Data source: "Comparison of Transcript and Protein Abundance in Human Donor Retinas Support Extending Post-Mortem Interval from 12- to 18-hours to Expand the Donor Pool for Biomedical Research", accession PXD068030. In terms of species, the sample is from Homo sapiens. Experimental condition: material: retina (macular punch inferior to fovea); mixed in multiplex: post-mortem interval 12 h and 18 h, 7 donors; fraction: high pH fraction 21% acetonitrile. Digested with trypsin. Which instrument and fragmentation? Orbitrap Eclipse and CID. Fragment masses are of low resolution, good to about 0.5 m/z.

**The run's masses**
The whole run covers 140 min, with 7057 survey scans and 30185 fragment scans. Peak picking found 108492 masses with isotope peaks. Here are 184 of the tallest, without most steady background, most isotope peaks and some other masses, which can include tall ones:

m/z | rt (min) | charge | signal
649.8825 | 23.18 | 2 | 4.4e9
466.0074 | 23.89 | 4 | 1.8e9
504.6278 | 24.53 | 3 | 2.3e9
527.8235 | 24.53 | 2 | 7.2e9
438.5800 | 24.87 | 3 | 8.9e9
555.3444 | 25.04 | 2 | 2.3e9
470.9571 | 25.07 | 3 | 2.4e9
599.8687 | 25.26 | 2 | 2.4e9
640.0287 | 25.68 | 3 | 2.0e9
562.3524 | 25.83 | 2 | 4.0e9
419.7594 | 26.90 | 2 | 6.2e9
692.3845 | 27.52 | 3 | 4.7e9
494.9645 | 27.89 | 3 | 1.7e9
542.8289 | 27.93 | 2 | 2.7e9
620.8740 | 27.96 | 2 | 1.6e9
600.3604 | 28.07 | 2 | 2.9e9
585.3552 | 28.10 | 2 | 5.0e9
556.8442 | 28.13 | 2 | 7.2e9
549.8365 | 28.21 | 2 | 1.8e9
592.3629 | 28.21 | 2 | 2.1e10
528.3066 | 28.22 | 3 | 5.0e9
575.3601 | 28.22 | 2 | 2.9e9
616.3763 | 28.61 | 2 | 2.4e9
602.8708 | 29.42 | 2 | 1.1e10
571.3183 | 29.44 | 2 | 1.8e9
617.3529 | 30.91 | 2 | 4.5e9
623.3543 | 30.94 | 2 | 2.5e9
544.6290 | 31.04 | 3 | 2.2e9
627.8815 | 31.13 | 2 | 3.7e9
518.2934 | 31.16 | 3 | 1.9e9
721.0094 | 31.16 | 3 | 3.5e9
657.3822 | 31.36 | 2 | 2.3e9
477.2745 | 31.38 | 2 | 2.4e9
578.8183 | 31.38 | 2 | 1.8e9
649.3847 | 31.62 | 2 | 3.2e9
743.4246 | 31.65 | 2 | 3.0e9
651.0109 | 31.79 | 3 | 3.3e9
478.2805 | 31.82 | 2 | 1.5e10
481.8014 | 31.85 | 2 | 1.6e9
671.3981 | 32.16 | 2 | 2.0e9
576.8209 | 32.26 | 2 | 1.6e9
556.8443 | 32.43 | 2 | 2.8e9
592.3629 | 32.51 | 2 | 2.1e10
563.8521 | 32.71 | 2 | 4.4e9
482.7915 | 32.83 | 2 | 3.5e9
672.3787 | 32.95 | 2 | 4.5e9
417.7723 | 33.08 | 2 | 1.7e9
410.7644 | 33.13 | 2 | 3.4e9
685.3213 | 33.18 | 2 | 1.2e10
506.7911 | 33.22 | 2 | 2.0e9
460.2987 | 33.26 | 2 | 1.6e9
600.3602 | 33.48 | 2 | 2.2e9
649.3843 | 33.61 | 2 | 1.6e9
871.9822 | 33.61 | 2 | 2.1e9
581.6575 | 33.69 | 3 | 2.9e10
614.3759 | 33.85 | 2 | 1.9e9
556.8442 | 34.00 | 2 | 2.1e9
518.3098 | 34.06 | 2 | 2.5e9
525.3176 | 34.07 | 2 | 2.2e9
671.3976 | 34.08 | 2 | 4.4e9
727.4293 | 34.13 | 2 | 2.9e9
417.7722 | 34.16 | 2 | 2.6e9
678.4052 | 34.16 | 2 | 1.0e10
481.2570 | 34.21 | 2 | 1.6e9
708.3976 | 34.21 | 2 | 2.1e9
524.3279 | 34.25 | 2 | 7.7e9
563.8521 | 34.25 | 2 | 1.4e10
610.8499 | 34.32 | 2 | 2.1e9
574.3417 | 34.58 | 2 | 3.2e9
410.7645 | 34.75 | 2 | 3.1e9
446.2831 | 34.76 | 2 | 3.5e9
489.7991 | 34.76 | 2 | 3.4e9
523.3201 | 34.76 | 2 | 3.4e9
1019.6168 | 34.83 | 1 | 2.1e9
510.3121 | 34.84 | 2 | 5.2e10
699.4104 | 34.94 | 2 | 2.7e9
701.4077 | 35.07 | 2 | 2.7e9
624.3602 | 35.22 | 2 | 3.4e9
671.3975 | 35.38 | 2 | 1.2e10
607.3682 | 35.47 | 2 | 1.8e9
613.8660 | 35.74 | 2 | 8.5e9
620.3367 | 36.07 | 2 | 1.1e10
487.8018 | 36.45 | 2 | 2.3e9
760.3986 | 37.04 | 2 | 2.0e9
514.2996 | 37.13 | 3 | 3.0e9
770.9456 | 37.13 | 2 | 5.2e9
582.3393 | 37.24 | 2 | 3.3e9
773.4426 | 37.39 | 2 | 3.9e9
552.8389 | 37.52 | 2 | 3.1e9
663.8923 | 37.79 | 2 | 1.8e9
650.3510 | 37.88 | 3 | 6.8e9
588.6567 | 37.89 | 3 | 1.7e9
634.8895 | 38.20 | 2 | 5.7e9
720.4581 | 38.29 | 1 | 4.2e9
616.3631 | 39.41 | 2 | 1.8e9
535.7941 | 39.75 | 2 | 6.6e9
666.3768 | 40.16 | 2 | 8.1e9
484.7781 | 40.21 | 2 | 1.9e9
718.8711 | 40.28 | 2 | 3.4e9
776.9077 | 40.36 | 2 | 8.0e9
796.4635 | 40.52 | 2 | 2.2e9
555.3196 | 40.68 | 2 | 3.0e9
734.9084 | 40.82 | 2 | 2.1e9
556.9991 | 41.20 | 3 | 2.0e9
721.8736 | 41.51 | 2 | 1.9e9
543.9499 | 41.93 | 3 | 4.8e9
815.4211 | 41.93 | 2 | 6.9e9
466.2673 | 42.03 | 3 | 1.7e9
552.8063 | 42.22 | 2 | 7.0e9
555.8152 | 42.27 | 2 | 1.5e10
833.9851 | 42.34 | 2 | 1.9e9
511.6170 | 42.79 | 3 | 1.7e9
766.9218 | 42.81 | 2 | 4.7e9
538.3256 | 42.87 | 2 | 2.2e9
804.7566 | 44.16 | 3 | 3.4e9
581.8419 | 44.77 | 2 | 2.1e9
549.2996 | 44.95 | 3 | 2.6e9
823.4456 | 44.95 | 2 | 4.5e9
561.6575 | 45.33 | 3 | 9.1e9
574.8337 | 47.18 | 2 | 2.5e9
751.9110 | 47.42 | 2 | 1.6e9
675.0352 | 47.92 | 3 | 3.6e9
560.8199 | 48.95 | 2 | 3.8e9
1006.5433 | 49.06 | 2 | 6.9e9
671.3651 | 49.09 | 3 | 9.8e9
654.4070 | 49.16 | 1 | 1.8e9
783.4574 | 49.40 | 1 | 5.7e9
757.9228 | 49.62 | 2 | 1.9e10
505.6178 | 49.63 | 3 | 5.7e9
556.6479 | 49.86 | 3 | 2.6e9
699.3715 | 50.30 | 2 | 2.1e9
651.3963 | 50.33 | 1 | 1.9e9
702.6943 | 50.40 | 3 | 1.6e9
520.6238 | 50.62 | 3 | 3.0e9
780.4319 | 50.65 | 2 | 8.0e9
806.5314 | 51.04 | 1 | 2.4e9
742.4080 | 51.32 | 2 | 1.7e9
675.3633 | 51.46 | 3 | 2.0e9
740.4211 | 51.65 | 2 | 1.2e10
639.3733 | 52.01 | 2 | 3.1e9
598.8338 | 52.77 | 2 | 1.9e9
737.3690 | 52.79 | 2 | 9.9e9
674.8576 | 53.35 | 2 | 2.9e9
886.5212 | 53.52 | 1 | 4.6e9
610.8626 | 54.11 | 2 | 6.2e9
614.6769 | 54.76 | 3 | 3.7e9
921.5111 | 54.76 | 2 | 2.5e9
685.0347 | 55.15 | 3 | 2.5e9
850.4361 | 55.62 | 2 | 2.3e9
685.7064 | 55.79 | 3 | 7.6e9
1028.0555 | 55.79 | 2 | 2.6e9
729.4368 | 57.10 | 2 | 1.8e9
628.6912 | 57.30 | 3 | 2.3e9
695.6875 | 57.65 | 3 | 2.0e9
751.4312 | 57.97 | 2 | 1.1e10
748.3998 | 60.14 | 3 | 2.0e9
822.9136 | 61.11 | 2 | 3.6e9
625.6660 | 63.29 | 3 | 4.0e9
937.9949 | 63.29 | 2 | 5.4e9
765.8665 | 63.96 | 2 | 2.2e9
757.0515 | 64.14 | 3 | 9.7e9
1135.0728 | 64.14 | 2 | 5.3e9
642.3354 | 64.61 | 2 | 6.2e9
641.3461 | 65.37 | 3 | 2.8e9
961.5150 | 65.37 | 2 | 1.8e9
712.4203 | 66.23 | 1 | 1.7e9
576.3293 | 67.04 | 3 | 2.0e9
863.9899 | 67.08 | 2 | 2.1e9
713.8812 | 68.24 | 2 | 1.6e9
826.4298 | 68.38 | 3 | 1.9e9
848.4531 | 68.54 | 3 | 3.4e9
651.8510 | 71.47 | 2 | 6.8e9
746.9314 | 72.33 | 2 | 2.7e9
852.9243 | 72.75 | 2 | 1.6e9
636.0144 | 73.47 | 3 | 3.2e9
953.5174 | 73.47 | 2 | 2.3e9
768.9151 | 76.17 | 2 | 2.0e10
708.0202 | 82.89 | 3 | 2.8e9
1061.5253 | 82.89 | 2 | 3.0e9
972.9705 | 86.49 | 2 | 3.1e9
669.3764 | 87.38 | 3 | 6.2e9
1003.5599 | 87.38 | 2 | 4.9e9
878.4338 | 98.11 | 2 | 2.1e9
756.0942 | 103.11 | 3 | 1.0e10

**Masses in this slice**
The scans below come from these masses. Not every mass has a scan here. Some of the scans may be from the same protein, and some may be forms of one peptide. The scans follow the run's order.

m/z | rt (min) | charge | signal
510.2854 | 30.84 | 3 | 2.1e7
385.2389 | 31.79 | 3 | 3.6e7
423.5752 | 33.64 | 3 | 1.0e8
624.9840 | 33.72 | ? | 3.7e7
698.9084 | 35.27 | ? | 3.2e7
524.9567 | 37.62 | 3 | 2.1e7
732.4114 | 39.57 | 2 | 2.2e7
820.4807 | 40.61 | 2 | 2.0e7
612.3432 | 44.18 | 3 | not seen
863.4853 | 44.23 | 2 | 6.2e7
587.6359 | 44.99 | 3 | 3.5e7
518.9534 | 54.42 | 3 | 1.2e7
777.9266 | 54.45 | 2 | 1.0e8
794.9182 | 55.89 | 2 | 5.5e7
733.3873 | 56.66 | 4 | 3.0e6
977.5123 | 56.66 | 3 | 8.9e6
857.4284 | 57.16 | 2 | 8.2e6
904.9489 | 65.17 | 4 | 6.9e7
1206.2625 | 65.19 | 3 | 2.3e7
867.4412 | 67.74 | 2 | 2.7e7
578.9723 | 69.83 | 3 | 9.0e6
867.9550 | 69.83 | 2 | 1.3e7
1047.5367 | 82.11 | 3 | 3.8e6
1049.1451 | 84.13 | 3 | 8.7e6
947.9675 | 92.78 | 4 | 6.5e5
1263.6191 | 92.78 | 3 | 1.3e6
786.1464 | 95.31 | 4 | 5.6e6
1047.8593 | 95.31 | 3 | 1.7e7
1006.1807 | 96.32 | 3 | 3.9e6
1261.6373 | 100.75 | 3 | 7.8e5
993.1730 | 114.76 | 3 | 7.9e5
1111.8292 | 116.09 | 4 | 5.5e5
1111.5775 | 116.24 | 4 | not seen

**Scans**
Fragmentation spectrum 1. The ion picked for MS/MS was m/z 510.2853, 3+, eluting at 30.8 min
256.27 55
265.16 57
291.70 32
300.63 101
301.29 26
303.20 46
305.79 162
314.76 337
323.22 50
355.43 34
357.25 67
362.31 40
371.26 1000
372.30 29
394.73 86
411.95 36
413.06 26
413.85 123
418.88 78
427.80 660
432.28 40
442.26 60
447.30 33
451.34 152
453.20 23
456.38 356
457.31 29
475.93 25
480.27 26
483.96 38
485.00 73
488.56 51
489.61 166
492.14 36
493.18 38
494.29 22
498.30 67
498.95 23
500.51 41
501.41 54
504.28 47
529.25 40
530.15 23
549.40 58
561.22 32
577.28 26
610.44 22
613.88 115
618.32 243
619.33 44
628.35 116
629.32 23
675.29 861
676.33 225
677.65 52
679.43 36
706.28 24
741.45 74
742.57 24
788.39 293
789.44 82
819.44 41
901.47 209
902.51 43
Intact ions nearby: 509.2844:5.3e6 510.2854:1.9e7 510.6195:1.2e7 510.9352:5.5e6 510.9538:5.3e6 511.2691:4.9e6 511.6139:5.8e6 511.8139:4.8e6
Ranked matches: {"(tmtpro)-HSVLLGGEEQR": "99%"}
Protein: Retinal guanylyl cyclase 1 (GUCY2D, Q02846)
Identified fragments: 303.20 y2 +QR | 432.28 y3 +E | 561.22 y4 +E | 618.32 y5 +G | 675.29 y6 +G | 788.39 y7 +L | 394.73 y7++ | 901.47 y8 +L | 451.34 y8++ | 442.26 b1 +(tmtpro)-H | 529.25 b2 +S | 628.35 b3 +V | 314.76 b3++ | 741.45 b4 +L | 371.26 b4++ | 427.80 b5++ +L | 456.38 b6++ +G | 549.40 b8++ +GE | 613.88 b9++ +E | 300.63 y5-H2O++ | 305.79 b3-H2O++ | 619.33 y5 M+1 | 629.32 b3 M+1 | 676.33 y6 M+1 | 742.57 b4 M+1 | 789.44 y7 M+1 | 902.51 y8 M+1

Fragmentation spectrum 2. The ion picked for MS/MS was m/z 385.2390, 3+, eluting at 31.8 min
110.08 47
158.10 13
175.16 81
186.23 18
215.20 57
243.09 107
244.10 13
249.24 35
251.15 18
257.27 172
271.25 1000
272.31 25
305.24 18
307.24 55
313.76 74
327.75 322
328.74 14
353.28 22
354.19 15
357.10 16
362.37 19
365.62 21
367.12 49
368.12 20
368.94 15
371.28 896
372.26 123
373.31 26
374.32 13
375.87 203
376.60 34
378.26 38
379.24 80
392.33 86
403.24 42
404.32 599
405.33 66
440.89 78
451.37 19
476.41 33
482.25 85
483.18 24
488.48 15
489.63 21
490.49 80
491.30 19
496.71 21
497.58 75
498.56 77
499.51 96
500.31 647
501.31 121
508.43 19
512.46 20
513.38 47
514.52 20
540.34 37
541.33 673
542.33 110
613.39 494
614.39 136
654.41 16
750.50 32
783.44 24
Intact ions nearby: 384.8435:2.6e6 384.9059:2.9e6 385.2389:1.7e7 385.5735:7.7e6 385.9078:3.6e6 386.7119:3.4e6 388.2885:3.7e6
Ranked matches: {"(tmtpro)-VHLEPVR": "98%"}
Protein: Carboxypeptidase Q (CPQ, Q9Y646)
Identified fragments: 175.16 y1 +R | 371.28 y3 +PV | 500.31 y4 +E | 613.39 y5 +L | 307.24 y5++ | 750.50 y6 +H | 375.87 y6++ | 404.32 b1 +(tmtpro)-V | 541.33 b2 +H | 271.25 b2++ | 327.75 b3++ +L | 783.44 b4 +E | 392.33 b4++ | 440.89 b5++ +P | 490.49 b6++ +V | 257.27 y2-NH3 | 353.28 y3-H2O | 482.25 y4-H2O | 513.38 a2 | 379.24 precursor-H2O+++ | 110.08 imm H | 372.26 y3 M+1 | 405.33 b1 M+1 | 483.18 y4-H2O M+1 | 501.31 y4 M+1 | 542.33 b2 M+1 | 614.39 y5 M+1

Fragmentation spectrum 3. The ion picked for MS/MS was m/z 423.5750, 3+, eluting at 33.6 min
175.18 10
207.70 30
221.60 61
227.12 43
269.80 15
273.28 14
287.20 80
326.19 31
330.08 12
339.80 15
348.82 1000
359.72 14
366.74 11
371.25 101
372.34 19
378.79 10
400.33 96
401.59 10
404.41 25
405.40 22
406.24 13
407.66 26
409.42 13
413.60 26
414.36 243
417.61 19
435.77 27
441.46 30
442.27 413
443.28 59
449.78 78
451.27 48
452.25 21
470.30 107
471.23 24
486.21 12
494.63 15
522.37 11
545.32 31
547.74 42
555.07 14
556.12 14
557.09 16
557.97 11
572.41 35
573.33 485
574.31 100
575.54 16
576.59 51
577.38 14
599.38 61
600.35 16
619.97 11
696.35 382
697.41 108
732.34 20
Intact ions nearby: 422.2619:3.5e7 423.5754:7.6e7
Ranked matches: {"(tmtpro)-HMPEVPVR": "99%"}
Protein: Retinal guanylyl cyclase 1 (GUCY2D, Q02846) (or a close relative)
Identified fragments: 371.25 y3 +PVR | 470.30 y4 +V | 599.38 y5 +E | 696.35 y6 +P | 348.82 y6++ | 442.27 b1 +(tmtpro)-H | 221.60 b1++ | 573.33 b2 +M | 287.20 b2++ | 400.33 b4++ +PE | 449.78 b5++ +V | 547.74 b7++ +PV | 545.32 a2 | 414.36 y7++ or a1 | 372.34 y3 M+1 | 443.28 b1 M+1 | 471.23 y4 M+1 | 574.31 b2 M+1 | 600.35 y5 M+1 | 697.41 y6 M+1

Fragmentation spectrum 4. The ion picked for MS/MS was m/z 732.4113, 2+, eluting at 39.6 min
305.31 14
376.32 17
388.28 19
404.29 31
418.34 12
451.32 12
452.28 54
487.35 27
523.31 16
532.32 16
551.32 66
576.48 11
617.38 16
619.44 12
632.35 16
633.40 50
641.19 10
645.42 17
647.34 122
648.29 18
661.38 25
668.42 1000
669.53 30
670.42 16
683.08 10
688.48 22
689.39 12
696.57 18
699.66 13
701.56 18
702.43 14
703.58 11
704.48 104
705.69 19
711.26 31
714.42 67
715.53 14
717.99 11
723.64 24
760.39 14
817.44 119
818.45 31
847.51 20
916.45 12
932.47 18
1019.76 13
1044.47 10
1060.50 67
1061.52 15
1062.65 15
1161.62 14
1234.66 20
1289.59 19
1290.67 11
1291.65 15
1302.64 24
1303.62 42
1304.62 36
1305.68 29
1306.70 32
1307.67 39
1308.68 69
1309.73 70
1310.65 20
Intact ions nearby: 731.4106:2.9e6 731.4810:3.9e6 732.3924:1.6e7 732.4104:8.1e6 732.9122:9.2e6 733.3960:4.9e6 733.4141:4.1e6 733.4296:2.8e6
Ranked matches: {"(tmtpro)-VQDLSSQVQR": "99%"}
Protein: Formin-1 (FMN1, Q68DA7)
Identified fragments: 704.48 y6 | 817.44 y7 +L | 1060.50 y9 +QD | 404.29 b1 +(tmtpro)-V | 647.34 b3 +QD | 723.64 precursor-H2O++ | 648.29 b3 M+1 | 818.45 y7 M+1 | 1061.52 y9 M+1

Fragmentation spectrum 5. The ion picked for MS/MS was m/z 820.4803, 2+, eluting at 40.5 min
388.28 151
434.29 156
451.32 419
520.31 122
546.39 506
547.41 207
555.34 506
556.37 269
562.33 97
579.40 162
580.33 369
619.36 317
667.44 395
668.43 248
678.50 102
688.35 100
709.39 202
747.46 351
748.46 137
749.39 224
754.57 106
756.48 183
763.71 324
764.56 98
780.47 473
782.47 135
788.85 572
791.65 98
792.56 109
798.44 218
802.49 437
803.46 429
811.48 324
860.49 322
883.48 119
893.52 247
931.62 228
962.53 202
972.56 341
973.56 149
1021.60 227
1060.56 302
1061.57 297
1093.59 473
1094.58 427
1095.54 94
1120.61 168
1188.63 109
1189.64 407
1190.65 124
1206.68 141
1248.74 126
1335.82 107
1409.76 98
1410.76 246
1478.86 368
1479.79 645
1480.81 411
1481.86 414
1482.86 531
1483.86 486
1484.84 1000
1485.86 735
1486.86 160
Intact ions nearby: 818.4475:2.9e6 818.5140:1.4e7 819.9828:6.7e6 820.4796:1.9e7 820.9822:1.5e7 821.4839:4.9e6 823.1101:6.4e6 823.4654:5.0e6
Ranked matches: {"(tmtpro)-SQVQIAEEK(tmtpro)": "99%"}
Protein: Protein piccolo (PCLO, Q9Y6V0)
Identified fragments: 451.32 y1 +K(tmtpro) | 580.33 y2 +E | 709.39 y3 +E | 780.47 y4 +A | 893.52 y5 +I | 1021.60 y6 +Q | 1120.61 y7 +V | 1248.74 y8 +Q | 520.31 b2 +(tmtpro)-SQ | 619.36 b3 +V | 747.46 b4 +Q | 860.49 b5 +I | 931.62 b6 +A | 1060.56 b7 +E | 1189.64 b8 +E | 434.29 y1-NH3 | 562.33 y2-H2O | 811.48 precursor-H2O++ | 748.46 b4 M+1 | 1190.65 b8 M+1

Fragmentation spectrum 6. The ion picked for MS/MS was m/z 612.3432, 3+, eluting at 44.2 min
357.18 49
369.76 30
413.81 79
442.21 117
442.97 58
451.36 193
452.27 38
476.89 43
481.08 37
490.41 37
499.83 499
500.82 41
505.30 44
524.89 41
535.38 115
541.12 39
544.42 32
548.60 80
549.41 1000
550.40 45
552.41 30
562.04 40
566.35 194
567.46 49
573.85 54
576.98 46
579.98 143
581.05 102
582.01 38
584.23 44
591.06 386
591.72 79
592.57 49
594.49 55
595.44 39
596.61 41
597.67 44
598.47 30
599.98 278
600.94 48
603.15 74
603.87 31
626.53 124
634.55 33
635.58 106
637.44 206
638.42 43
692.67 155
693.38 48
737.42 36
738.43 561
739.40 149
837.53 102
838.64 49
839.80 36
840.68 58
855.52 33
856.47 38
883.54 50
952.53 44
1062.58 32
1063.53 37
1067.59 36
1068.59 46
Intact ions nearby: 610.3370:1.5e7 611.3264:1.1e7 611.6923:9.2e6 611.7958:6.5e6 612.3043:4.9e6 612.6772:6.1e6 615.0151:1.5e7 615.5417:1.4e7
Ranked matches: {"(tmtpro)-HVGDLGN(deam)VTADK(tmtpro)": "98%"}
Protein: Superoxide dismutase [Cu-Zn] (SOD1, P00441)
Identified fragments: 451.36 y1 +K(tmtpro) | 566.35 y2 +D | 637.44 y3 +A | 738.43 y4 +T | 837.53 y5 +V | 952.53 y6 +N(deam) | 476.89 y6++ | 505.30 y7++ +G | 883.54 b6 | 499.83 b7++ +N(deam) | 549.41 b8++ +V | 599.98 b9++ +T | 635.58 b10++ +A | 692.67 b11++ +D | 591.06 b9-H2O++ | 626.53 b10-H2O++ | 442.21 b1 or b6++ | 452.27 y1 M+1 | 567.46 y2 M+1 | 638.42 y3 M+1 | 739.40 y4 M+1 | 838.64 y5 M+1

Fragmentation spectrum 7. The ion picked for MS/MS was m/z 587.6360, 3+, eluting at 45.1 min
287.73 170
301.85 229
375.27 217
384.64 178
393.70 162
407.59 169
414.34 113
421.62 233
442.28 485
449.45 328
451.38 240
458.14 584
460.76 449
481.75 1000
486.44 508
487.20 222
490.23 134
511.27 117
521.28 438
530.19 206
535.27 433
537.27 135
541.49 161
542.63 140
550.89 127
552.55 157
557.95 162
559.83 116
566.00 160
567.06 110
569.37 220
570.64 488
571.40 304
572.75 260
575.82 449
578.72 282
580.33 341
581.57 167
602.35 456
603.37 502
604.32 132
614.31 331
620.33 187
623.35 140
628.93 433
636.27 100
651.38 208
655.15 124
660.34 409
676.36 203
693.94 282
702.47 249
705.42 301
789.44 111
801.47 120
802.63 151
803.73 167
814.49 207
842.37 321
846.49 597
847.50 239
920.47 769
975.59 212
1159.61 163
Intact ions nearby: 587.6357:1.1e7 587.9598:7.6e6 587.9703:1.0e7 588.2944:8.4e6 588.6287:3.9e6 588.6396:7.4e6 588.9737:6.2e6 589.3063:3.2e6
Ranked matches: {"(tmtpro)-HC(cam)PSEGSVLDSLR": "99%"}
Protein: Retinal guanylyl cyclase 1 (GUCY2D, Q02846)
Identified fragments: 375.27 y3 +SLR | 490.23 y4 +D | 603.37 y5 +L | 702.47 y6 +V | 789.44 y7 +S | 846.49 y8 +G | 975.59 y9 +E | 1159.61 y11 +PS | 660.34 y12++ +C(cam) | 442.28 b1 +(tmtpro)-H | 602.35 b2 +C(cam) | 301.85 b2++ | 393.70 b4++ +PS | 530.19 b7++ +EGS | 636.27 b9++ +VL | 693.94 b10++ +D | 651.38 y12-H2O++ | 521.28 b7-H2O++ | 414.34 a1 | 604.32 y5 M+1 | 847.50 y8 M+1

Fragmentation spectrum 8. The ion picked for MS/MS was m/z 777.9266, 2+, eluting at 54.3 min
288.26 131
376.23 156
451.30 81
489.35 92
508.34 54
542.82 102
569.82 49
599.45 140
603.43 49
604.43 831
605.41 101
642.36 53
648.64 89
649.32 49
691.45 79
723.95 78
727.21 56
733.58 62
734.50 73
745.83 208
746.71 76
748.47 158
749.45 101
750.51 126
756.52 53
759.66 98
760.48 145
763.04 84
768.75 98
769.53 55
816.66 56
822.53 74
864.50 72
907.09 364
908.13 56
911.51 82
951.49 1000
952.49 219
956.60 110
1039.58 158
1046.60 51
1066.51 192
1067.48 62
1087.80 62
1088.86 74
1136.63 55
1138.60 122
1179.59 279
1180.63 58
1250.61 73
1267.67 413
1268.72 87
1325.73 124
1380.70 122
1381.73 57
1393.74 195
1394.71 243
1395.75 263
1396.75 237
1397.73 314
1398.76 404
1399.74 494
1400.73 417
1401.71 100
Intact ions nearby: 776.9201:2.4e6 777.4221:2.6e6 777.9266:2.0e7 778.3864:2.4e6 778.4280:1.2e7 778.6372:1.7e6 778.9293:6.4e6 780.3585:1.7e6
Ranked matches: {"(tmtpro)-ALDSGYQVELR": "99%"}
Protein: Retinal guanylyl cyclase 1 (GUCY2D, Q02846)
Identified fragments: 288.26 y2 +LR | 864.50 y7 | 951.49 y8 +S | 1066.51 y9 +D | 1179.59 y10 +L | 376.23 b1 +(tmtpro)-A | 489.35 b2 +L | 604.43 b3 +D | 691.45 b4 +S | 748.47 b5 +G | 911.51 b6 +Y | 1039.58 b7 +Q | 1138.60 b8 +V | 1267.67 b9 +E | 1380.70 b10 +L | 1250.61 b9-NH3 | 768.75 precursor-H2O++ | 605.41 b3 M+1 | 952.49 y8 M+1 | 1067.48 y9 M+1 | 1180.63 y10 M+1 | 1268.72 b9 M+1 | 1381.73 b10 M+1

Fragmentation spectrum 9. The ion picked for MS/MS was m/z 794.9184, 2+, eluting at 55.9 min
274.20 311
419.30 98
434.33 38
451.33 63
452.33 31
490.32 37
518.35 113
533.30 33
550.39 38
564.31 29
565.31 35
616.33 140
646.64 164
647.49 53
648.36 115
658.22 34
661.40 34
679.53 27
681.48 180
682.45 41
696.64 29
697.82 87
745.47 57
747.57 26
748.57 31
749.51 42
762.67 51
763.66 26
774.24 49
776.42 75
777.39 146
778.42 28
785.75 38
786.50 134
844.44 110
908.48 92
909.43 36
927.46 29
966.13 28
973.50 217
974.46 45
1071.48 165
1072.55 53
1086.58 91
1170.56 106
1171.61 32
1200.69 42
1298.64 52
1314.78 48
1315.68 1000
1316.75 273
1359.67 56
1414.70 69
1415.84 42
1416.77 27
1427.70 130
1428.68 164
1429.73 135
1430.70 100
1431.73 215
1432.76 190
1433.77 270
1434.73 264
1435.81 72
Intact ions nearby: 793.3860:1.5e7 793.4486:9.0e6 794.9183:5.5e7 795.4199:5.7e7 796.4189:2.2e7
Ranked matches: {"(tmtpro)-NVYYELNDVR": "99%"}
Protein: Sickle tail protein homolog (KIAA1217, Q5T5P2)
Identified fragments: 274.20 y2 +VR | 616.33 y5 +LND | 745.47 y6 +E | 908.48 y7 +Y | 1071.48 y8 +Y | 1170.56 y9 +V | 419.30 b1 +(tmtpro)-N | 518.35 b2 +V | 681.48 b3 +Y | 844.44 b4 +Y | 973.50 b5 +E | 1086.58 b6 +L | 1200.69 b7 +N | 1315.68 b8 +D | 1414.70 b9 +V | 1298.64 b8-NH3 | 490.32 a2 | 682.45 b3 M+1 | 909.43 y7 M+1 | 974.46 b5 M+1 | 1072.55 y8 M+1 | 1171.61 y9 M+1 | 1316.75 b8 M+1 | 1415.84 b9 M+1

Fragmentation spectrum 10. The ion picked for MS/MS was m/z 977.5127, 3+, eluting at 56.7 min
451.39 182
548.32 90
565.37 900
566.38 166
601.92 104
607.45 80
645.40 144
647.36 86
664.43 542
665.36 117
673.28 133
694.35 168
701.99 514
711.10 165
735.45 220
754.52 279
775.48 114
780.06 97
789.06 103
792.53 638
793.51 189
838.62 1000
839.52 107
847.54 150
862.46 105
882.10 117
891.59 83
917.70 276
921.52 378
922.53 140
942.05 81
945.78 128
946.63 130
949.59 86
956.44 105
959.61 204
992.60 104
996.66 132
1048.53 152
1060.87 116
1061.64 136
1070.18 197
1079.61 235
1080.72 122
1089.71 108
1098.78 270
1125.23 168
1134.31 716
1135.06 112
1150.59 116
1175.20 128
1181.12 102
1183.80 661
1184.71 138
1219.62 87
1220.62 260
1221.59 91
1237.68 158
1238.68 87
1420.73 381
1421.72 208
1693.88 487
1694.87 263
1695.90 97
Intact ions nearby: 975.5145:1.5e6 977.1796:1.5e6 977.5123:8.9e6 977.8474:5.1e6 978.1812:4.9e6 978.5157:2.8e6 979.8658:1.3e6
Ranked matches: {"(tmtpro)-SSQSPAGETASISSVSASAEGAVNK(tmtpro)": "99%"}
Protein: Formin-1 (FMN1, Q68DA7)
Identified fragments: 565.37 y2 +NK(tmtpro) | 664.43 y3 +V | 735.45 y4 +A | 792.53 y5 +G | 921.52 y6 +E | 992.60 y7 +A | 1079.61 y8 +S | 1150.59 y9 +A | 1237.68 y10 +S | 891.59 y16++ | 942.05 y17++ +T | 607.45 b3 +(tmtpro)-SSQ | 694.35 b4 +S | 862.46 b6 +PA | 1048.53 b8 +GE | 1220.62 b10 +TA | 1420.73 b12 +SI | 711.10 b12++ | 754.52 b13++ +S | 1693.88 b15 +SV | 1070.18 b20++ | 1098.78 b21++ +G | 1134.31 b22++ +A | 1183.80 b23++ +V | 548.32 y2-NH3 | 647.36 y3-NH3 | 775.48 y5-NH3 | 1219.62 y10-H2O | 701.99 b12-H2O++ | 789.06 b14-H2O++ | 838.62 b15-H2O++ | 882.10 b16-H2O++ | 917.70 b17-H2O++ | 996.66 b19-H2O++ | 1089.71 b21-H2O++ | 1125.23 b22-H2O++ | 451.39 y1 or a2 | 566.38 y2 M+1 | 665.36 y3 M+1 | 793.51 y5 M+1 | 922.53 y6 M+1 | 1080.72 y8 M+1 | 1221.59 b10 M+1 | 1238.68 y10 M+1 | 1421.72 b12 M+1 | 1694.87 b15 M+1

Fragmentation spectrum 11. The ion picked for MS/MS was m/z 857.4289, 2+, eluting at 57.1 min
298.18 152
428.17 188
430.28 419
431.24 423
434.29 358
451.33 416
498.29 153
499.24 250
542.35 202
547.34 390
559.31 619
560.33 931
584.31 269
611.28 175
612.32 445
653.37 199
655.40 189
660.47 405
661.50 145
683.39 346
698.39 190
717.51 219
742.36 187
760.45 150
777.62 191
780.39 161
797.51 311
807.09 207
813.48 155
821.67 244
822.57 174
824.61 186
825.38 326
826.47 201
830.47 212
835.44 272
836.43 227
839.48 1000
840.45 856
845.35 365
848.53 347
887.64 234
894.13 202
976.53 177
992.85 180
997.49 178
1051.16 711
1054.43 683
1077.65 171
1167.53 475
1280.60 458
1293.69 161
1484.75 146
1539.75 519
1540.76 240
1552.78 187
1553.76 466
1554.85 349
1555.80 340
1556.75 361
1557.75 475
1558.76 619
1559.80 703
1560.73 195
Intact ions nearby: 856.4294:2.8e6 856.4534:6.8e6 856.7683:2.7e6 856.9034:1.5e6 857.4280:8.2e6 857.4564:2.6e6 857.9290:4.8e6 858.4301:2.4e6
Ranked matches: {"(tmtpro)-EILGMQTSEMDR": "99%"}
Protein: Sickle tail protein homolog (KIAA1217, Q5T5P2)
Identified fragments: 997.49 y8 | 499.24 y8++ | 1054.43 y9 +G | 1167.53 y10 +L | 584.31 y10++ | 1280.60 y11 +I | 434.29 b1 +(tmtpro)-E | 547.34 b2 +I | 660.47 b3 +L | 717.51 b4 +G | 976.53 b6 +MQ | 1077.65 b7 +T | 1293.69 b9 +SE | 1539.75 b11 +MD | 830.47 b5-H2O | 661.50 b3 M+1 | 1540.76 b11 M+1

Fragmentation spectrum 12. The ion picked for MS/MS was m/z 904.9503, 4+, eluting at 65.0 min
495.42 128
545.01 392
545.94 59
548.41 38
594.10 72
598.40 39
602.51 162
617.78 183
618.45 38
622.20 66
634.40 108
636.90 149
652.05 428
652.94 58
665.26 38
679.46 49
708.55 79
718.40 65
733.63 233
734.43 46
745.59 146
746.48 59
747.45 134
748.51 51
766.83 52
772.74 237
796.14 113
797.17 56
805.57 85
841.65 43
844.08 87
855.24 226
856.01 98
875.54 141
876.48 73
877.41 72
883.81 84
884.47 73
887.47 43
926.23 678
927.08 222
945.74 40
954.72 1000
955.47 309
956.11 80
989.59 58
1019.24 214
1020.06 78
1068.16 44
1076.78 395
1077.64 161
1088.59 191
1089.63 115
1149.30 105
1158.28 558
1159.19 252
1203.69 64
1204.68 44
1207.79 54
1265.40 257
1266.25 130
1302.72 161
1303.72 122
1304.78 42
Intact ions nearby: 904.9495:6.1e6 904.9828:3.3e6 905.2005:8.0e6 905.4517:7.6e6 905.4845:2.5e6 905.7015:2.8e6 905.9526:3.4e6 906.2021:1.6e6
Ranked matches: {"(tmtpro)-SIEIQNVDVYDEGPYTC(cam)SVQTDNHPK(tmtpro)": "99%"}
Protein: Neurotrimin (NTM, Q9P121)
Identified fragments: 548.41 y2 +PK(tmtpro) | 745.59 y10++ | 796.14 y11++ +T | 926.23 y13++ +PY | 617.78 y13+++ | 954.72 y14++ +G | 636.90 y14+++ | 1019.24 y15++ +E | 1076.78 y16++ +D | 1158.28 y17++ +Y | 772.74 y17+++ | 1207.79 y18++ +V | 805.57 y18+++ | 1265.40 y19++ +D | 844.08 y19+++ | 634.40 b3 +(tmtpro)-SIE | 747.45 b4 +I | 875.54 b5 +Q | 989.59 b6 +N | 495.42 b6++ | 1088.59 b7 +V | 545.01 b7++ | 1203.69 b8 +D | 602.51 b8++ | 1302.72 b9 +V | 652.05 b9++ | 733.63 b10++ +Y | 883.81 b13++ +DEG | 748.51 b4 M+1 | 876.48 b5 M+1 | 1089.63 b7 M+1 | 1204.68 b8 M+1 | 1303.72 b9 M+1

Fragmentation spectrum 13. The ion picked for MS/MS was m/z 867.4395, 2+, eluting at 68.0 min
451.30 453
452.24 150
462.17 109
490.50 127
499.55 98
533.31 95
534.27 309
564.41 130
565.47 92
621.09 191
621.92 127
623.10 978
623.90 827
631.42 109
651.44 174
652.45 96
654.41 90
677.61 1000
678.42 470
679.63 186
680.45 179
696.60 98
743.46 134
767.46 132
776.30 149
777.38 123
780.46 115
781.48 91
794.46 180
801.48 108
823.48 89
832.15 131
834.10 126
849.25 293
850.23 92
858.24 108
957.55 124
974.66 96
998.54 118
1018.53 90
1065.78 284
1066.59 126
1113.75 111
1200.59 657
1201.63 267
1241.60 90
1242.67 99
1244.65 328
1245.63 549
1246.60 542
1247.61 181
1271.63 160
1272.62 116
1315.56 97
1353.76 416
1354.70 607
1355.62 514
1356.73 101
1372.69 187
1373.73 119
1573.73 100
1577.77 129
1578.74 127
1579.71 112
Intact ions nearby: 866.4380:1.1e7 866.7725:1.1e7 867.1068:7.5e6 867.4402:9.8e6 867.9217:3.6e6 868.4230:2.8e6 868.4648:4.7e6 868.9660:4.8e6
Ranked matches: unknown

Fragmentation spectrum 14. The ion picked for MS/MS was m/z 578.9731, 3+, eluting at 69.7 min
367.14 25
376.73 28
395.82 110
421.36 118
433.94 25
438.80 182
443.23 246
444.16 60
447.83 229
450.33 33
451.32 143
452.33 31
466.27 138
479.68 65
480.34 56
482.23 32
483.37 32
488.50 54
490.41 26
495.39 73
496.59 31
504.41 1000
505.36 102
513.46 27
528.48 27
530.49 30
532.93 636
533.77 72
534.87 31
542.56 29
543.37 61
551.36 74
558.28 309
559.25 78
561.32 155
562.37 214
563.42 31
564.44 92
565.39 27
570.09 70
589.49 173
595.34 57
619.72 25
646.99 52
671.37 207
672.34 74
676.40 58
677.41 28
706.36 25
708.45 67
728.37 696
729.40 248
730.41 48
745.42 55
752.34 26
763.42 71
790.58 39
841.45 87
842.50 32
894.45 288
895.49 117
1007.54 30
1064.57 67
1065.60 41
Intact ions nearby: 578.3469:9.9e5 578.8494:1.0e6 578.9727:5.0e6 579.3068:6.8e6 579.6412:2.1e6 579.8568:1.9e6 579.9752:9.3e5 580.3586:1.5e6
Ranked matches: {"(tmtpro)-ELESMIGIDPGNR": "99%"}
Protein: D-glutamate cyclase, mitochondrial (DGLUCY, Q7Z3D6)
Identified fragments: 443.23 y4 | 558.28 y5 +D | 671.37 y6 +I | 728.37 y7 +G | 841.45 y8 +I | 421.36 y8++ | 676.40 b3 +(tmtpro)-ELE | 763.42 b4 +S | 894.45 b5 +M | 447.83 b5++ | 1007.54 b6 +I | 504.41 b6++ | 1064.57 b7 +G | 532.93 b7++ | 589.49 b8++ +I | 745.42 b4-H2O | 444.16 y4 M+1 | 559.25 y5 M+1 | 672.34 y6 M+1 | 677.41 b3 M+1 | 729.40 y7 M+1 | 842.50 y8 M+1 | 895.49 b5 M+1 | 1065.60 b7 M+1

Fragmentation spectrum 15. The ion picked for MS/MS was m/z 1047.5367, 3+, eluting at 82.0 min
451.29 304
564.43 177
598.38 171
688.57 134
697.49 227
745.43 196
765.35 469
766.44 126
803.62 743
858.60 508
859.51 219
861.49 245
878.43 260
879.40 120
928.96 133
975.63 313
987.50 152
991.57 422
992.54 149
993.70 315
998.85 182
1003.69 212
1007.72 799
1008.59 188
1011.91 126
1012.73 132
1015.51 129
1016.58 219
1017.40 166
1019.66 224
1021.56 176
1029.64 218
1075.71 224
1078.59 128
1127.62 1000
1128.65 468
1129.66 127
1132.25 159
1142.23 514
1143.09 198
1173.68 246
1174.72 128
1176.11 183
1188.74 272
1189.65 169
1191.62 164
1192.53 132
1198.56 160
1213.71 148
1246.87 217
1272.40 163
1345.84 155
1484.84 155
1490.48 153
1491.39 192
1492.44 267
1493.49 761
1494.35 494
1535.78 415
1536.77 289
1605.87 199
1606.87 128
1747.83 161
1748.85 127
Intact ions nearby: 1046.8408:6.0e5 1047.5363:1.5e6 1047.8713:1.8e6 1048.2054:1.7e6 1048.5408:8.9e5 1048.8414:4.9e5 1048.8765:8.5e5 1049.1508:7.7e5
Ranked matches: {"(tmtpro)-EESDIISLSQEPDEHPGDIFFK(tmtpro)": "99%"}
Protein: Formin-1 (FMN1, Q68DA7)
Identified fragments: 451.29 y1 +K(tmtpro) | 598.38 y2 +F | 745.43 y3 +F | 858.60 y4 +I | 1127.62 y7 +PGD | 564.43 y7++ | 697.49 y9++ +EH | 1605.87 y11 +PD | 803.62 y11++ | 975.63 y14++ +SQE | 1132.25 y17++ +ISL | 1188.74 y18++ +I | 765.35 b4 | 878.43 b5 +I | 991.57 b6 +I | 1078.59 b7 +S | 1191.62 b8 +L | 1535.78 b11 +SQE | 1747.83 b13 +PD | 1007.72 b15++ +EH | 1142.23 b18++ +PGD | 1198.56 b19++ +I | 1272.40 b20++ +F | 1173.68 b8-H2O | 1075.71 y16++ or b17-H2O++ | 766.44 b4 M+1 | 859.51 y4 M+1 | 879.40 b5 M+1 | 992.54 b6 M+1 | 1128.65 y7 M+1 | 1174.72 b8-H2O M+1 | 1192.53 b8 M+1 | 1536.77 b11 M+1 | 1606.87 y11 M+1 | 1748.85 b13 M+1

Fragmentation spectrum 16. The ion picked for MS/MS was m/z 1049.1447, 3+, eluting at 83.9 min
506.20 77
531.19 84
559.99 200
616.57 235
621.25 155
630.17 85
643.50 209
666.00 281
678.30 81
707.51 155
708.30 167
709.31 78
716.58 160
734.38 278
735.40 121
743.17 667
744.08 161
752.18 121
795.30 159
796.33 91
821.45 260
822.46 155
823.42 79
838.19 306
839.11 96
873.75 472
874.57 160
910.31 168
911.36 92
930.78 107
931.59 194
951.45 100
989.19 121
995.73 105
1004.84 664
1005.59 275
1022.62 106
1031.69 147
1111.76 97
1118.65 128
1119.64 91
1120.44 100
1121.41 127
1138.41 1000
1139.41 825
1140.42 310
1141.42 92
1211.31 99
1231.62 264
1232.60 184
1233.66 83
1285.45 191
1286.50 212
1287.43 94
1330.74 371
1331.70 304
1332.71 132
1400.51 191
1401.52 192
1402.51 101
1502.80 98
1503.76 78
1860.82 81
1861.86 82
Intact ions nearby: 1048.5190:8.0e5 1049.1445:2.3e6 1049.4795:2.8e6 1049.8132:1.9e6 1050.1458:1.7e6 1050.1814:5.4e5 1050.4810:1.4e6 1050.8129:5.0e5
Ranked matches: {"(tmtpro)-GVC(cam)ISPEAIVTADGADFPMDSSN(deam)GNC(cam)R": "95%"}
Protein: Secreted frizzled-related protein 3 (FRZB, Q92765)
Identified fragments: 506.20 y4 | 621.25 y5 +N(deam) | 708.30 y6 +S | 795.30 y7 +S | 910.31 y8 +D | 1138.41 y10 +PM | 1285.45 y11 +F | 643.50 y11++ | 1400.51 y12 +D | 734.38 b4 | 821.45 b5 +S | 1231.62 b9 | 1330.74 b10 +V | 666.00 b10++ | 1502.80 b12 +TA | 838.19 b14++ +DG | 873.75 b15++ +A | 1860.82 b16 +D | 1004.84 b17++ +F | 1120.44 y10-H2O | 1121.41 y10-NH3 | 995.73 b17-H2O++ | 1118.65 b8 or b19++ | 709.31 y6 M+1 | 735.40 b4 M+1 | 796.33 y7 M+1 | 911.36 y8 M+1 | 1139.41 y10 M+1 | 1232.60 b9 M+1 | 1331.70 b10 M+1 | 1401.52 y12 M+1 | 1503.76 b12 M+1 | 1861.86 b16 M+1

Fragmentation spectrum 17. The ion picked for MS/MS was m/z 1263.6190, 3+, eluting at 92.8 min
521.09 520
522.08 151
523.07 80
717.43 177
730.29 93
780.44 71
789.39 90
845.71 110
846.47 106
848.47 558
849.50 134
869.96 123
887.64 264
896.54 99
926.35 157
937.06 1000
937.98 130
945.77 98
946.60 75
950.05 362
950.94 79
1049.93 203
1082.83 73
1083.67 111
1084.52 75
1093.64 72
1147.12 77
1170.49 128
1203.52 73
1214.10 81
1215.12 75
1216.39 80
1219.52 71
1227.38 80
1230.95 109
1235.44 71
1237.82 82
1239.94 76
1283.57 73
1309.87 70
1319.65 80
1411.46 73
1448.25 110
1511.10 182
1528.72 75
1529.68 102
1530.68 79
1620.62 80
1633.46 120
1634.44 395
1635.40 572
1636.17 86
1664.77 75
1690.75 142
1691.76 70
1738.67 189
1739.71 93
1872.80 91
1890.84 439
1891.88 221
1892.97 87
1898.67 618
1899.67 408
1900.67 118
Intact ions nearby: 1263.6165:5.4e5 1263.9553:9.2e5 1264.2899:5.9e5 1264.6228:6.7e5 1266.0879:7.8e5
Ranked matches: {"(tmtpro)-SLVLMPESSAEEITVC(cam)PETQLSSSETFDLER": "90%"}
Protein: BRCA1-A complex subunit RAP80 (UIMC1, Q96RL1)
Identified fragments: 780.44 y6 | 1170.49 y10 | 1283.57 y11 +L | 1411.46 y12 +Q | 1738.67 y15 +PET | 869.96 y15++ | 1898.67 y16 +C(cam) | 950.05 y16++ | 1049.93 y18++ +TV | 1235.44 y21++ +EEI | 717.43 b4 | 848.47 b5 +M | 1319.65 b10 | 789.39 b12++ +EE | 1690.75 b13 +I | 896.54 b14++ +T | 1890.84 b15 +V | 937.06 b15-H2O++ | 945.77 b15++ or b6 | 849.50 b5 M+1 | 1691.76 b13 M+1 | 1739.71 y15 M+1 | 1891.88 b15 M+1 | 1899.67 y16 M+1

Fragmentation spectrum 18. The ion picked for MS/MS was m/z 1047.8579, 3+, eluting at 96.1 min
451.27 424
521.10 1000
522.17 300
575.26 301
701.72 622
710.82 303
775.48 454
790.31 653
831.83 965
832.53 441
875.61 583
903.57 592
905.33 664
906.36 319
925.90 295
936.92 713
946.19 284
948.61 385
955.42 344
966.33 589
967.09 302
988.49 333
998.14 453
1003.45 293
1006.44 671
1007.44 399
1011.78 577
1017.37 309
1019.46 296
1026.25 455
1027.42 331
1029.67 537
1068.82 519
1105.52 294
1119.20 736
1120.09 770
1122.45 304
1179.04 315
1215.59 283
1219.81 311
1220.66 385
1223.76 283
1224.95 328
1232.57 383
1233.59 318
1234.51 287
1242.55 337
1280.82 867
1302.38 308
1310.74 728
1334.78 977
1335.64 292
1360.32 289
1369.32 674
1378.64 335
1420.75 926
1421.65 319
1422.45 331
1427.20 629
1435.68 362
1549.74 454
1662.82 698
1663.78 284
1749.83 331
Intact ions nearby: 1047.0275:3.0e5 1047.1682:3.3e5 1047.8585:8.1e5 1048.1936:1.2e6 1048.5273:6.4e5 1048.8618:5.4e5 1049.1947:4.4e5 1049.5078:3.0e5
Ranked matches: {"(tmtpro)-TPVVQEFESVELSC(cam)IITDSQTSDPR": "99%"}
Protein: Junctional adhesion molecule C (JAM3, Q9BX67)
Identified fragments: 575.26 y5 | 790.31 y7 +SQ | 905.33 y8 +D | 1006.44 y9 +T | 1232.57 y11 +II | 1019.46 y18++ | 1105.52 b7 | 1420.75 b10 +ESV | 1549.74 b11 +E | 1662.82 b12 +L | 831.83 b12++ | 1749.83 b13 +S | 875.61 b13++ | 955.42 b14++ +C(cam) | 1068.82 b16++ +II | 1119.20 b17++ +T | 1334.78 b21++ | 1378.64 b22++ +S | 1435.68 b23++ +D | 1215.59 y11-NH3 | 1360.32 y24-NH3++ | 946.19 y17-NH3++ or b14-H2O++ | 1003.45 b15-H2O++ or b15-NH3++ | 906.36 y8 M+1 | 1007.44 y9 M+1 | 1233.59 y11 M+1 | 1421.65 b10 M+1 | 1663.78 b12 M+1

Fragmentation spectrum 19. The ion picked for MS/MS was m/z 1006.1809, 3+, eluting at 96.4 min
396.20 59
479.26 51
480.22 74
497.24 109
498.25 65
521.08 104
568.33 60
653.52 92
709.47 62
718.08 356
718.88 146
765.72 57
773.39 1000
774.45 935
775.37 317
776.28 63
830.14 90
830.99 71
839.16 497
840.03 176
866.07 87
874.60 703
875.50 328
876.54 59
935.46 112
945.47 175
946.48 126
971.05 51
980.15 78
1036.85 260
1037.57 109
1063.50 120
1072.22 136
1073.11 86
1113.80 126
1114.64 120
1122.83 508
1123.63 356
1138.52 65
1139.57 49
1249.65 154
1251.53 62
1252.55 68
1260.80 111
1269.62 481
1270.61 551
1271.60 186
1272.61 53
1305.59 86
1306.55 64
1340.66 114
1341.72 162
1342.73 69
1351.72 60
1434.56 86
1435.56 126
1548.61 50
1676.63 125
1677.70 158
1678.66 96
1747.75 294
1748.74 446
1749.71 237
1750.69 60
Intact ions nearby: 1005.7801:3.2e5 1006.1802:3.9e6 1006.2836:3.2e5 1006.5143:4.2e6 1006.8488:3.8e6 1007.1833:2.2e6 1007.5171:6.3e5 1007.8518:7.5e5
Ranked matches: {"(tmtpro)-LLDQC(cam)ENQELEAPGGIATPPVYGQL": "90%"}
Protein: COP9 signalosome complex subunit 8 (COPS8, Q99627)
Identified fragments: 480.22 y4 | 773.39 y7 +PPV | 945.47 y9 +AT | 1269.62 y13 | 1340.66 y14 +A | 1063.50 b6 | 1305.59 b8 +NQ | 653.52 b8++ | 718.08 b9++ +E | 839.16 b11++ +LE | 1747.75 b12 +A | 874.60 b12++ | 980.15 b15++ +PGG | 1036.85 b16++ +I | 1072.22 b17++ +A | 1122.83 b18++ +T | 1252.55 y13-NH3 | 971.05 b15-H2O++ | 1113.80 b18-H2O++ | 1341.72 b22-H2O++ | 1434.56 b9 or b24-H2O++ | 946.48 y9 M+1 | 1306.55 b8 M+1

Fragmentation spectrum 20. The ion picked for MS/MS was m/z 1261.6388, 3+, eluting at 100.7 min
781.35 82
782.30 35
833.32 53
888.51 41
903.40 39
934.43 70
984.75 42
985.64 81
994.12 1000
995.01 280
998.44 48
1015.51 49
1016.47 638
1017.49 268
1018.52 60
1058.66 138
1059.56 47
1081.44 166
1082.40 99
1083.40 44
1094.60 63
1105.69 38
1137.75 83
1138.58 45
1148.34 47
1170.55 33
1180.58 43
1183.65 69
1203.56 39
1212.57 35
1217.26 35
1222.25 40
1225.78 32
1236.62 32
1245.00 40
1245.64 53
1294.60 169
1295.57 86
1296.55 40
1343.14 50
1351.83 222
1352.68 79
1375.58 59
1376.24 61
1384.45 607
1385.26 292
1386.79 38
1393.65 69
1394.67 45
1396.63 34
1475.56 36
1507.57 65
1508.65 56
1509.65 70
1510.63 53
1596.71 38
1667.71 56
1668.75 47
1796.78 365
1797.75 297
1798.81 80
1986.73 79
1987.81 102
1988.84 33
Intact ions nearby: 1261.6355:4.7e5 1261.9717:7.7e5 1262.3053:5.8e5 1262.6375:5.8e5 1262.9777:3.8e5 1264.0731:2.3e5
Ranked matches: {"(tmtpro)-LGPDDTLPGPELSAEPDGPLNVNVFTSAEELER": "90%"}
Protein: Protein eva-1 homolog B (EVA1B, Q9NVM1)
Identified fragments: 833.32 y7 | 934.43 y8 +T | 1081.44 y9 +F | 1180.58 y10 +V | 1294.60 y11 +N | 1393.65 y12 +V | 1507.57 y13 +N | 994.12 y18++ | 1058.66 y19++ +E | 1137.75 y21++ +SA | 1384.45 y26++ | 903.40 b6 | 1016.47 b7 +L | 1170.55 b9 +PG | 1396.63 b11 +PE | 1509.65 b12 +L | 1596.71 b13 +S | 1667.71 b14 +A | 1796.78 b15 +E | 1351.83 b24++ | 998.44 b7-H2O | 1017.49 b7 M+1 | 1082.40 y9 M+1 | 1295.57 y11 M+1 | 1394.67 y12 M+1 | 1508.65 y13 M+1 | 1510.63 b12 M+1 | 1668.75 b14 M+1 | 1797.75 b15 M+1

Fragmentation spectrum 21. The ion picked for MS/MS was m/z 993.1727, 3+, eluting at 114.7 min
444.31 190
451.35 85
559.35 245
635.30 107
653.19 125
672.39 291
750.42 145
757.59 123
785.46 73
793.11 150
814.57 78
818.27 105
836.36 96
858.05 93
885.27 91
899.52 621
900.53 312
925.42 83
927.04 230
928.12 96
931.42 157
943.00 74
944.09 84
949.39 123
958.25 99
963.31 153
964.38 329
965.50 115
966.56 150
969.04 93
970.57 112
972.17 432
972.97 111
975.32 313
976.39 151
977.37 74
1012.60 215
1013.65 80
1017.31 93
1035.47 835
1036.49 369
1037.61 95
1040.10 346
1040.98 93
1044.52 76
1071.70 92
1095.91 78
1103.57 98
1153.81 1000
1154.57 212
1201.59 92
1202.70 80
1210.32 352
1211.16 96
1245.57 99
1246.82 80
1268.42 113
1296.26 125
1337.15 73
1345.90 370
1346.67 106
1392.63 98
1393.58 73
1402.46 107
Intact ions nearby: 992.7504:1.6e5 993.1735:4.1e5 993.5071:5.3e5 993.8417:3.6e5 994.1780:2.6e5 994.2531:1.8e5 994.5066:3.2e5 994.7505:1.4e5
Ranked matches: {"(tmtpro)-EEGSEQAPLM(ox)SEDELINIIDGVLR": "90%"}
Protein: Multiple coagulation factor deficiency protein 2 (MCFD2, Q8NI22)
Identified fragments: 444.31 y4 | 559.35 y5 +D | 672.39 y6 +I | 785.46 y7 +I | 899.52 y8 +N | 1012.60 y9 +I | 972.17 y17++ | 1071.70 y19++ +QA | 836.36 b5 | 964.38 b6 +Q | 1035.47 b7 +A | 1245.57 b9 +PL | 1392.63 b10 +M(ox) | 927.04 b14++ | 1040.10 b16++ +LI | 1153.81 b18++ +NI | 1210.32 b19++ +I | 1296.26 b21++ +DG | 1345.90 b22++ +V | 1402.46 b23++ +L | 858.05 y15-H2O++ | 900.53 y8 M+1 | 965.50 b6 M+1 | 1013.65 y9 M+1 | 1036.49 b7 M+1 | 1393.58 b10 M+1

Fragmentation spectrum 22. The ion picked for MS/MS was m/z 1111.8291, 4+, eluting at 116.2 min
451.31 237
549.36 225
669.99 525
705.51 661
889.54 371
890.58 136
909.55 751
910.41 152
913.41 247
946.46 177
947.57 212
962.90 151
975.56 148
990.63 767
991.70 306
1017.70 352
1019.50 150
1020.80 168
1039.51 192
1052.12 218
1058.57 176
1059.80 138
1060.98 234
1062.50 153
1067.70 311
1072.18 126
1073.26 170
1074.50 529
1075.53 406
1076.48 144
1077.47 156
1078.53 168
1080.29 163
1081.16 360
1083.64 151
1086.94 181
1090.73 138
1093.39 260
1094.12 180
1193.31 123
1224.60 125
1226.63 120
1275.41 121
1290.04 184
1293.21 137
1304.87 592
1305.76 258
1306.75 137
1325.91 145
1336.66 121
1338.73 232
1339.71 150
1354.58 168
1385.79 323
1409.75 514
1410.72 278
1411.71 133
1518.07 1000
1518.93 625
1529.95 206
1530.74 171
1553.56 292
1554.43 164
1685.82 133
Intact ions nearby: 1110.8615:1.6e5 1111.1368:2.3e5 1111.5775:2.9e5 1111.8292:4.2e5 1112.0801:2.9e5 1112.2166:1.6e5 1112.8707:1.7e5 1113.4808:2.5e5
Ranked matches: {"(tmtpro)-SYDDQLAQIAPETVPEDFILGIEDDTSSVTPVELK(tmtpro) as its M+1 isotope": "90%"}
Protein: Mitochondrial assembly of ribosomal large subunit protein 1 (MALSU1, Q96EH3)
Identified fragments: 451.31 y1 +K(tmtpro) | 889.54 y5 | 990.63 y6 +T | 947.57 y15++ | 1304.87 y21++ | 1354.58 y22++ +V | 1518.07 y25++ +PET | 1553.56 y26++ +A | 913.41 b5 | 1338.73 b9 | 669.99 b9++ | 1409.75 b10 +A | 705.51 b10++ | 890.58 y5 M+1 | 991.70 y6 M+1 | 1339.71 b9 M+1 | 1410.72 b10 M+1

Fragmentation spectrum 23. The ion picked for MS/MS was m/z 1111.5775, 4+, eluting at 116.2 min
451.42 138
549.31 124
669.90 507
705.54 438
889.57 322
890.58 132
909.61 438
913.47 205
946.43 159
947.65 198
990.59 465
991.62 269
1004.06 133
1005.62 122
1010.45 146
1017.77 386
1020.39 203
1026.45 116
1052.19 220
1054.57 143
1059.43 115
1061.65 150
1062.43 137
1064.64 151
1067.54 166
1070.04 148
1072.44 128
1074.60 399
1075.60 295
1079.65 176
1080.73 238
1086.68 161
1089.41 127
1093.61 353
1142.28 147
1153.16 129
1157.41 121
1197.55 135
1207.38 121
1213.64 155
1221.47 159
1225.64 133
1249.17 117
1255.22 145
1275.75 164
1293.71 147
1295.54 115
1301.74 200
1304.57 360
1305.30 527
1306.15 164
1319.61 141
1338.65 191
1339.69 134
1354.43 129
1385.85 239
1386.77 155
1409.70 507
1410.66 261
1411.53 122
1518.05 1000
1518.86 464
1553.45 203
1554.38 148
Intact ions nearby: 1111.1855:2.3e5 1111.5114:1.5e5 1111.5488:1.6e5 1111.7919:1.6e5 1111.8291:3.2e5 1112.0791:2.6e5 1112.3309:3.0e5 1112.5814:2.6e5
Ranked matches: {"(tmtpro)-SYDDQLAQIAPETVPEDFILGIEDDTSSVTPVELK(tmtpro)": "90%"}
Protein: Mitochondrial assembly of ribosomal large subunit protein 1 (MALSU1, Q96EH3)
Identified fragments: 451.42 y1 +K(tmtpro) | 889.57 y5 | 990.59 y6 +T | 947.65 y15++ | 1004.06 y16++ +L | 1354.43 y22++ | 1518.05 y25++ +PET | 1553.45 y26++ +A | 913.47 b5 | 1026.45 b6 +L | 1225.64 b8 +AQ | 1338.65 b9 +I | 669.90 b9++ | 1409.70 b10 +A | 705.54 b10++ | 1275.75 b20++ | 1197.55 a8 | 1304.57 y21++ or b21++ | 890.58 y5 M+1 | 991.62 y6 M+1 | 1339.69 b9 M+1 | 1410.66 b10 M+1

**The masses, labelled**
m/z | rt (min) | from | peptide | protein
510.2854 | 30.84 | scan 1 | (tmtpro)-HSVLLGGEEQR | GUCY2D
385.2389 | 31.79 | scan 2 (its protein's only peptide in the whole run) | (tmtpro)-VHLEPVR | CPQ (rests on one peptide)
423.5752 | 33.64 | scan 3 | (tmtpro)-HMPEVPVR | GUCY2D (or a close relative)
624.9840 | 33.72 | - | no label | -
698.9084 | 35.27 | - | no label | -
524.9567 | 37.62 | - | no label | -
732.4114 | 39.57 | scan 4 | (tmtpro)-VQDLSSQVQR | FMN1
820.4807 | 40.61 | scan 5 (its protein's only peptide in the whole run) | (tmtpro)-SQVQIAEEK(tmtpro) | PCLO (rests on one peptide)
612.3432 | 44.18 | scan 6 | (tmtpro)-HVGDLGN(deam)VTADK(tmtpro) | SOD1
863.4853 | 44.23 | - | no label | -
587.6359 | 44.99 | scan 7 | (tmtpro)-HC(cam)PSEGSVLDSLR | GUCY2D
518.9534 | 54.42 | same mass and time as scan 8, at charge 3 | (tmtpro)-ALDSGYQVELR | GUCY2D
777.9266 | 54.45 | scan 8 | (tmtpro)-ALDSGYQVELR | GUCY2D
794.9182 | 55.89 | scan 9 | (tmtpro)-NVYYELNDVR | KIAA1217
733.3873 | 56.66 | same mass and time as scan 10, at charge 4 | (tmtpro)-SSQSPAGETASISSVSASAEGAVNK(tmtpro) | FMN1
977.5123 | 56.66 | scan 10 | (tmtpro)-SSQSPAGETASISSVSASAEGAVNK(tmtpro) | FMN1
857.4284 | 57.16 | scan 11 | (tmtpro)-EILGMQTSEMDR | KIAA1217
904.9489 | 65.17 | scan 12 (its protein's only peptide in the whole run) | (tmtpro)-SIEIQNVDVYDEGPYTC(cam)SVQTDNHPK(tmtpro) | NTM (rests on one peptide)
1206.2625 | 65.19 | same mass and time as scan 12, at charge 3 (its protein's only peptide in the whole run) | (tmtpro)-SIEIQNVDVYDEGPYTC(cam)SVQTDNHPK(tmtpro) | NTM (rests on one peptide)
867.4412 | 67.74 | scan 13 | no label | -
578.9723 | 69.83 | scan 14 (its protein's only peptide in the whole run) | (tmtpro)-ELESMIGIDPGNR | DGLUCY (rests on one peptide)
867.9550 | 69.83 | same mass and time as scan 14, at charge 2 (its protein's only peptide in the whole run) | (tmtpro)-ELESMIGIDPGNR | DGLUCY (rests on one peptide)
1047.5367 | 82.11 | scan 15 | (tmtpro)-EESDIISLSQEPDEHPGDIFFK(tmtpro) | FMN1
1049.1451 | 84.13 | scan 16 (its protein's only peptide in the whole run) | (tmtpro)-GVC(cam)ISPEAIVTADGADFPMDSSN(deam)GNC(cam)R | FRZB (rests on one peptide)
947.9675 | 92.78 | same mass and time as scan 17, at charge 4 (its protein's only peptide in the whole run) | (tmtpro)-SLVLMPESSAEEITVC(cam)PETQLSSSETFDLER | UIMC1 (rests on one peptide)
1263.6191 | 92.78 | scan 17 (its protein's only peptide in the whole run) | (tmtpro)-SLVLMPESSAEEITVC(cam)PETQLSSSETFDLER | UIMC1 (rests on one peptide)
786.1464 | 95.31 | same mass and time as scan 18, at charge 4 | (tmtpro)-TPVVQEFESVELSC(cam)IITDSQTSDPR | JAM3
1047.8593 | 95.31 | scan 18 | (tmtpro)-TPVVQEFESVELSC(cam)IITDSQTSDPR | JAM3
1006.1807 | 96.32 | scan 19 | (tmtpro)-LLDQC(cam)ENQELEAPGGIATPPVYGQL | COPS8
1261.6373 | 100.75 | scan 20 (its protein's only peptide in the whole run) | (tmtpro)-LGPDDTLPGPELSAEPDGPLNVNVFTSAEELER | EVA1B (rests on one peptide)
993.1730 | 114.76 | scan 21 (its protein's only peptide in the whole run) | (tmtpro)-EEGSEQAPLM(ox)SEDELINIIDGVLR | MCFD2 (rests on one peptide)
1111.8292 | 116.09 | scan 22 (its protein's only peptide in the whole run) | (tmtpro)-SYDDQLAQIAPETVPEDFILGIEDDTSSVTPVELK(tmtpro) as its M+1 isotope | MALSU1 (rests on one peptide)
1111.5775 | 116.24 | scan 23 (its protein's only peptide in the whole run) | (tmtpro)-SYDDQLAQIAPETVPEDFILGIEDDTSSVTPVELK(tmtpro) | MALSU1 (rests on one peptide)

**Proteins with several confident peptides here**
- Scans 1, 3, 7 and 8: 4 peptides of Retinal guanylyl cyclase 1 (GUCY2D, Q02846). These scans cover residues 247-257, 314-326, 967-974 and 1030-1040 of its 1103 residues. 1 of the peptides could also come from a close relative.
- Scans 4, 10 and 15: 3 peptides of Formin-1 (FMN1, Q68DA7). These scans cover residues 55-76, 333-342 and 395-419 of its 1419 residues.
- Scans 9 and 11: 2 peptides of Sickle tail protein homolog (KIAA1217, Q5T5P2). These scans cover residues 77-88 and 242-251 of its 1943 residues.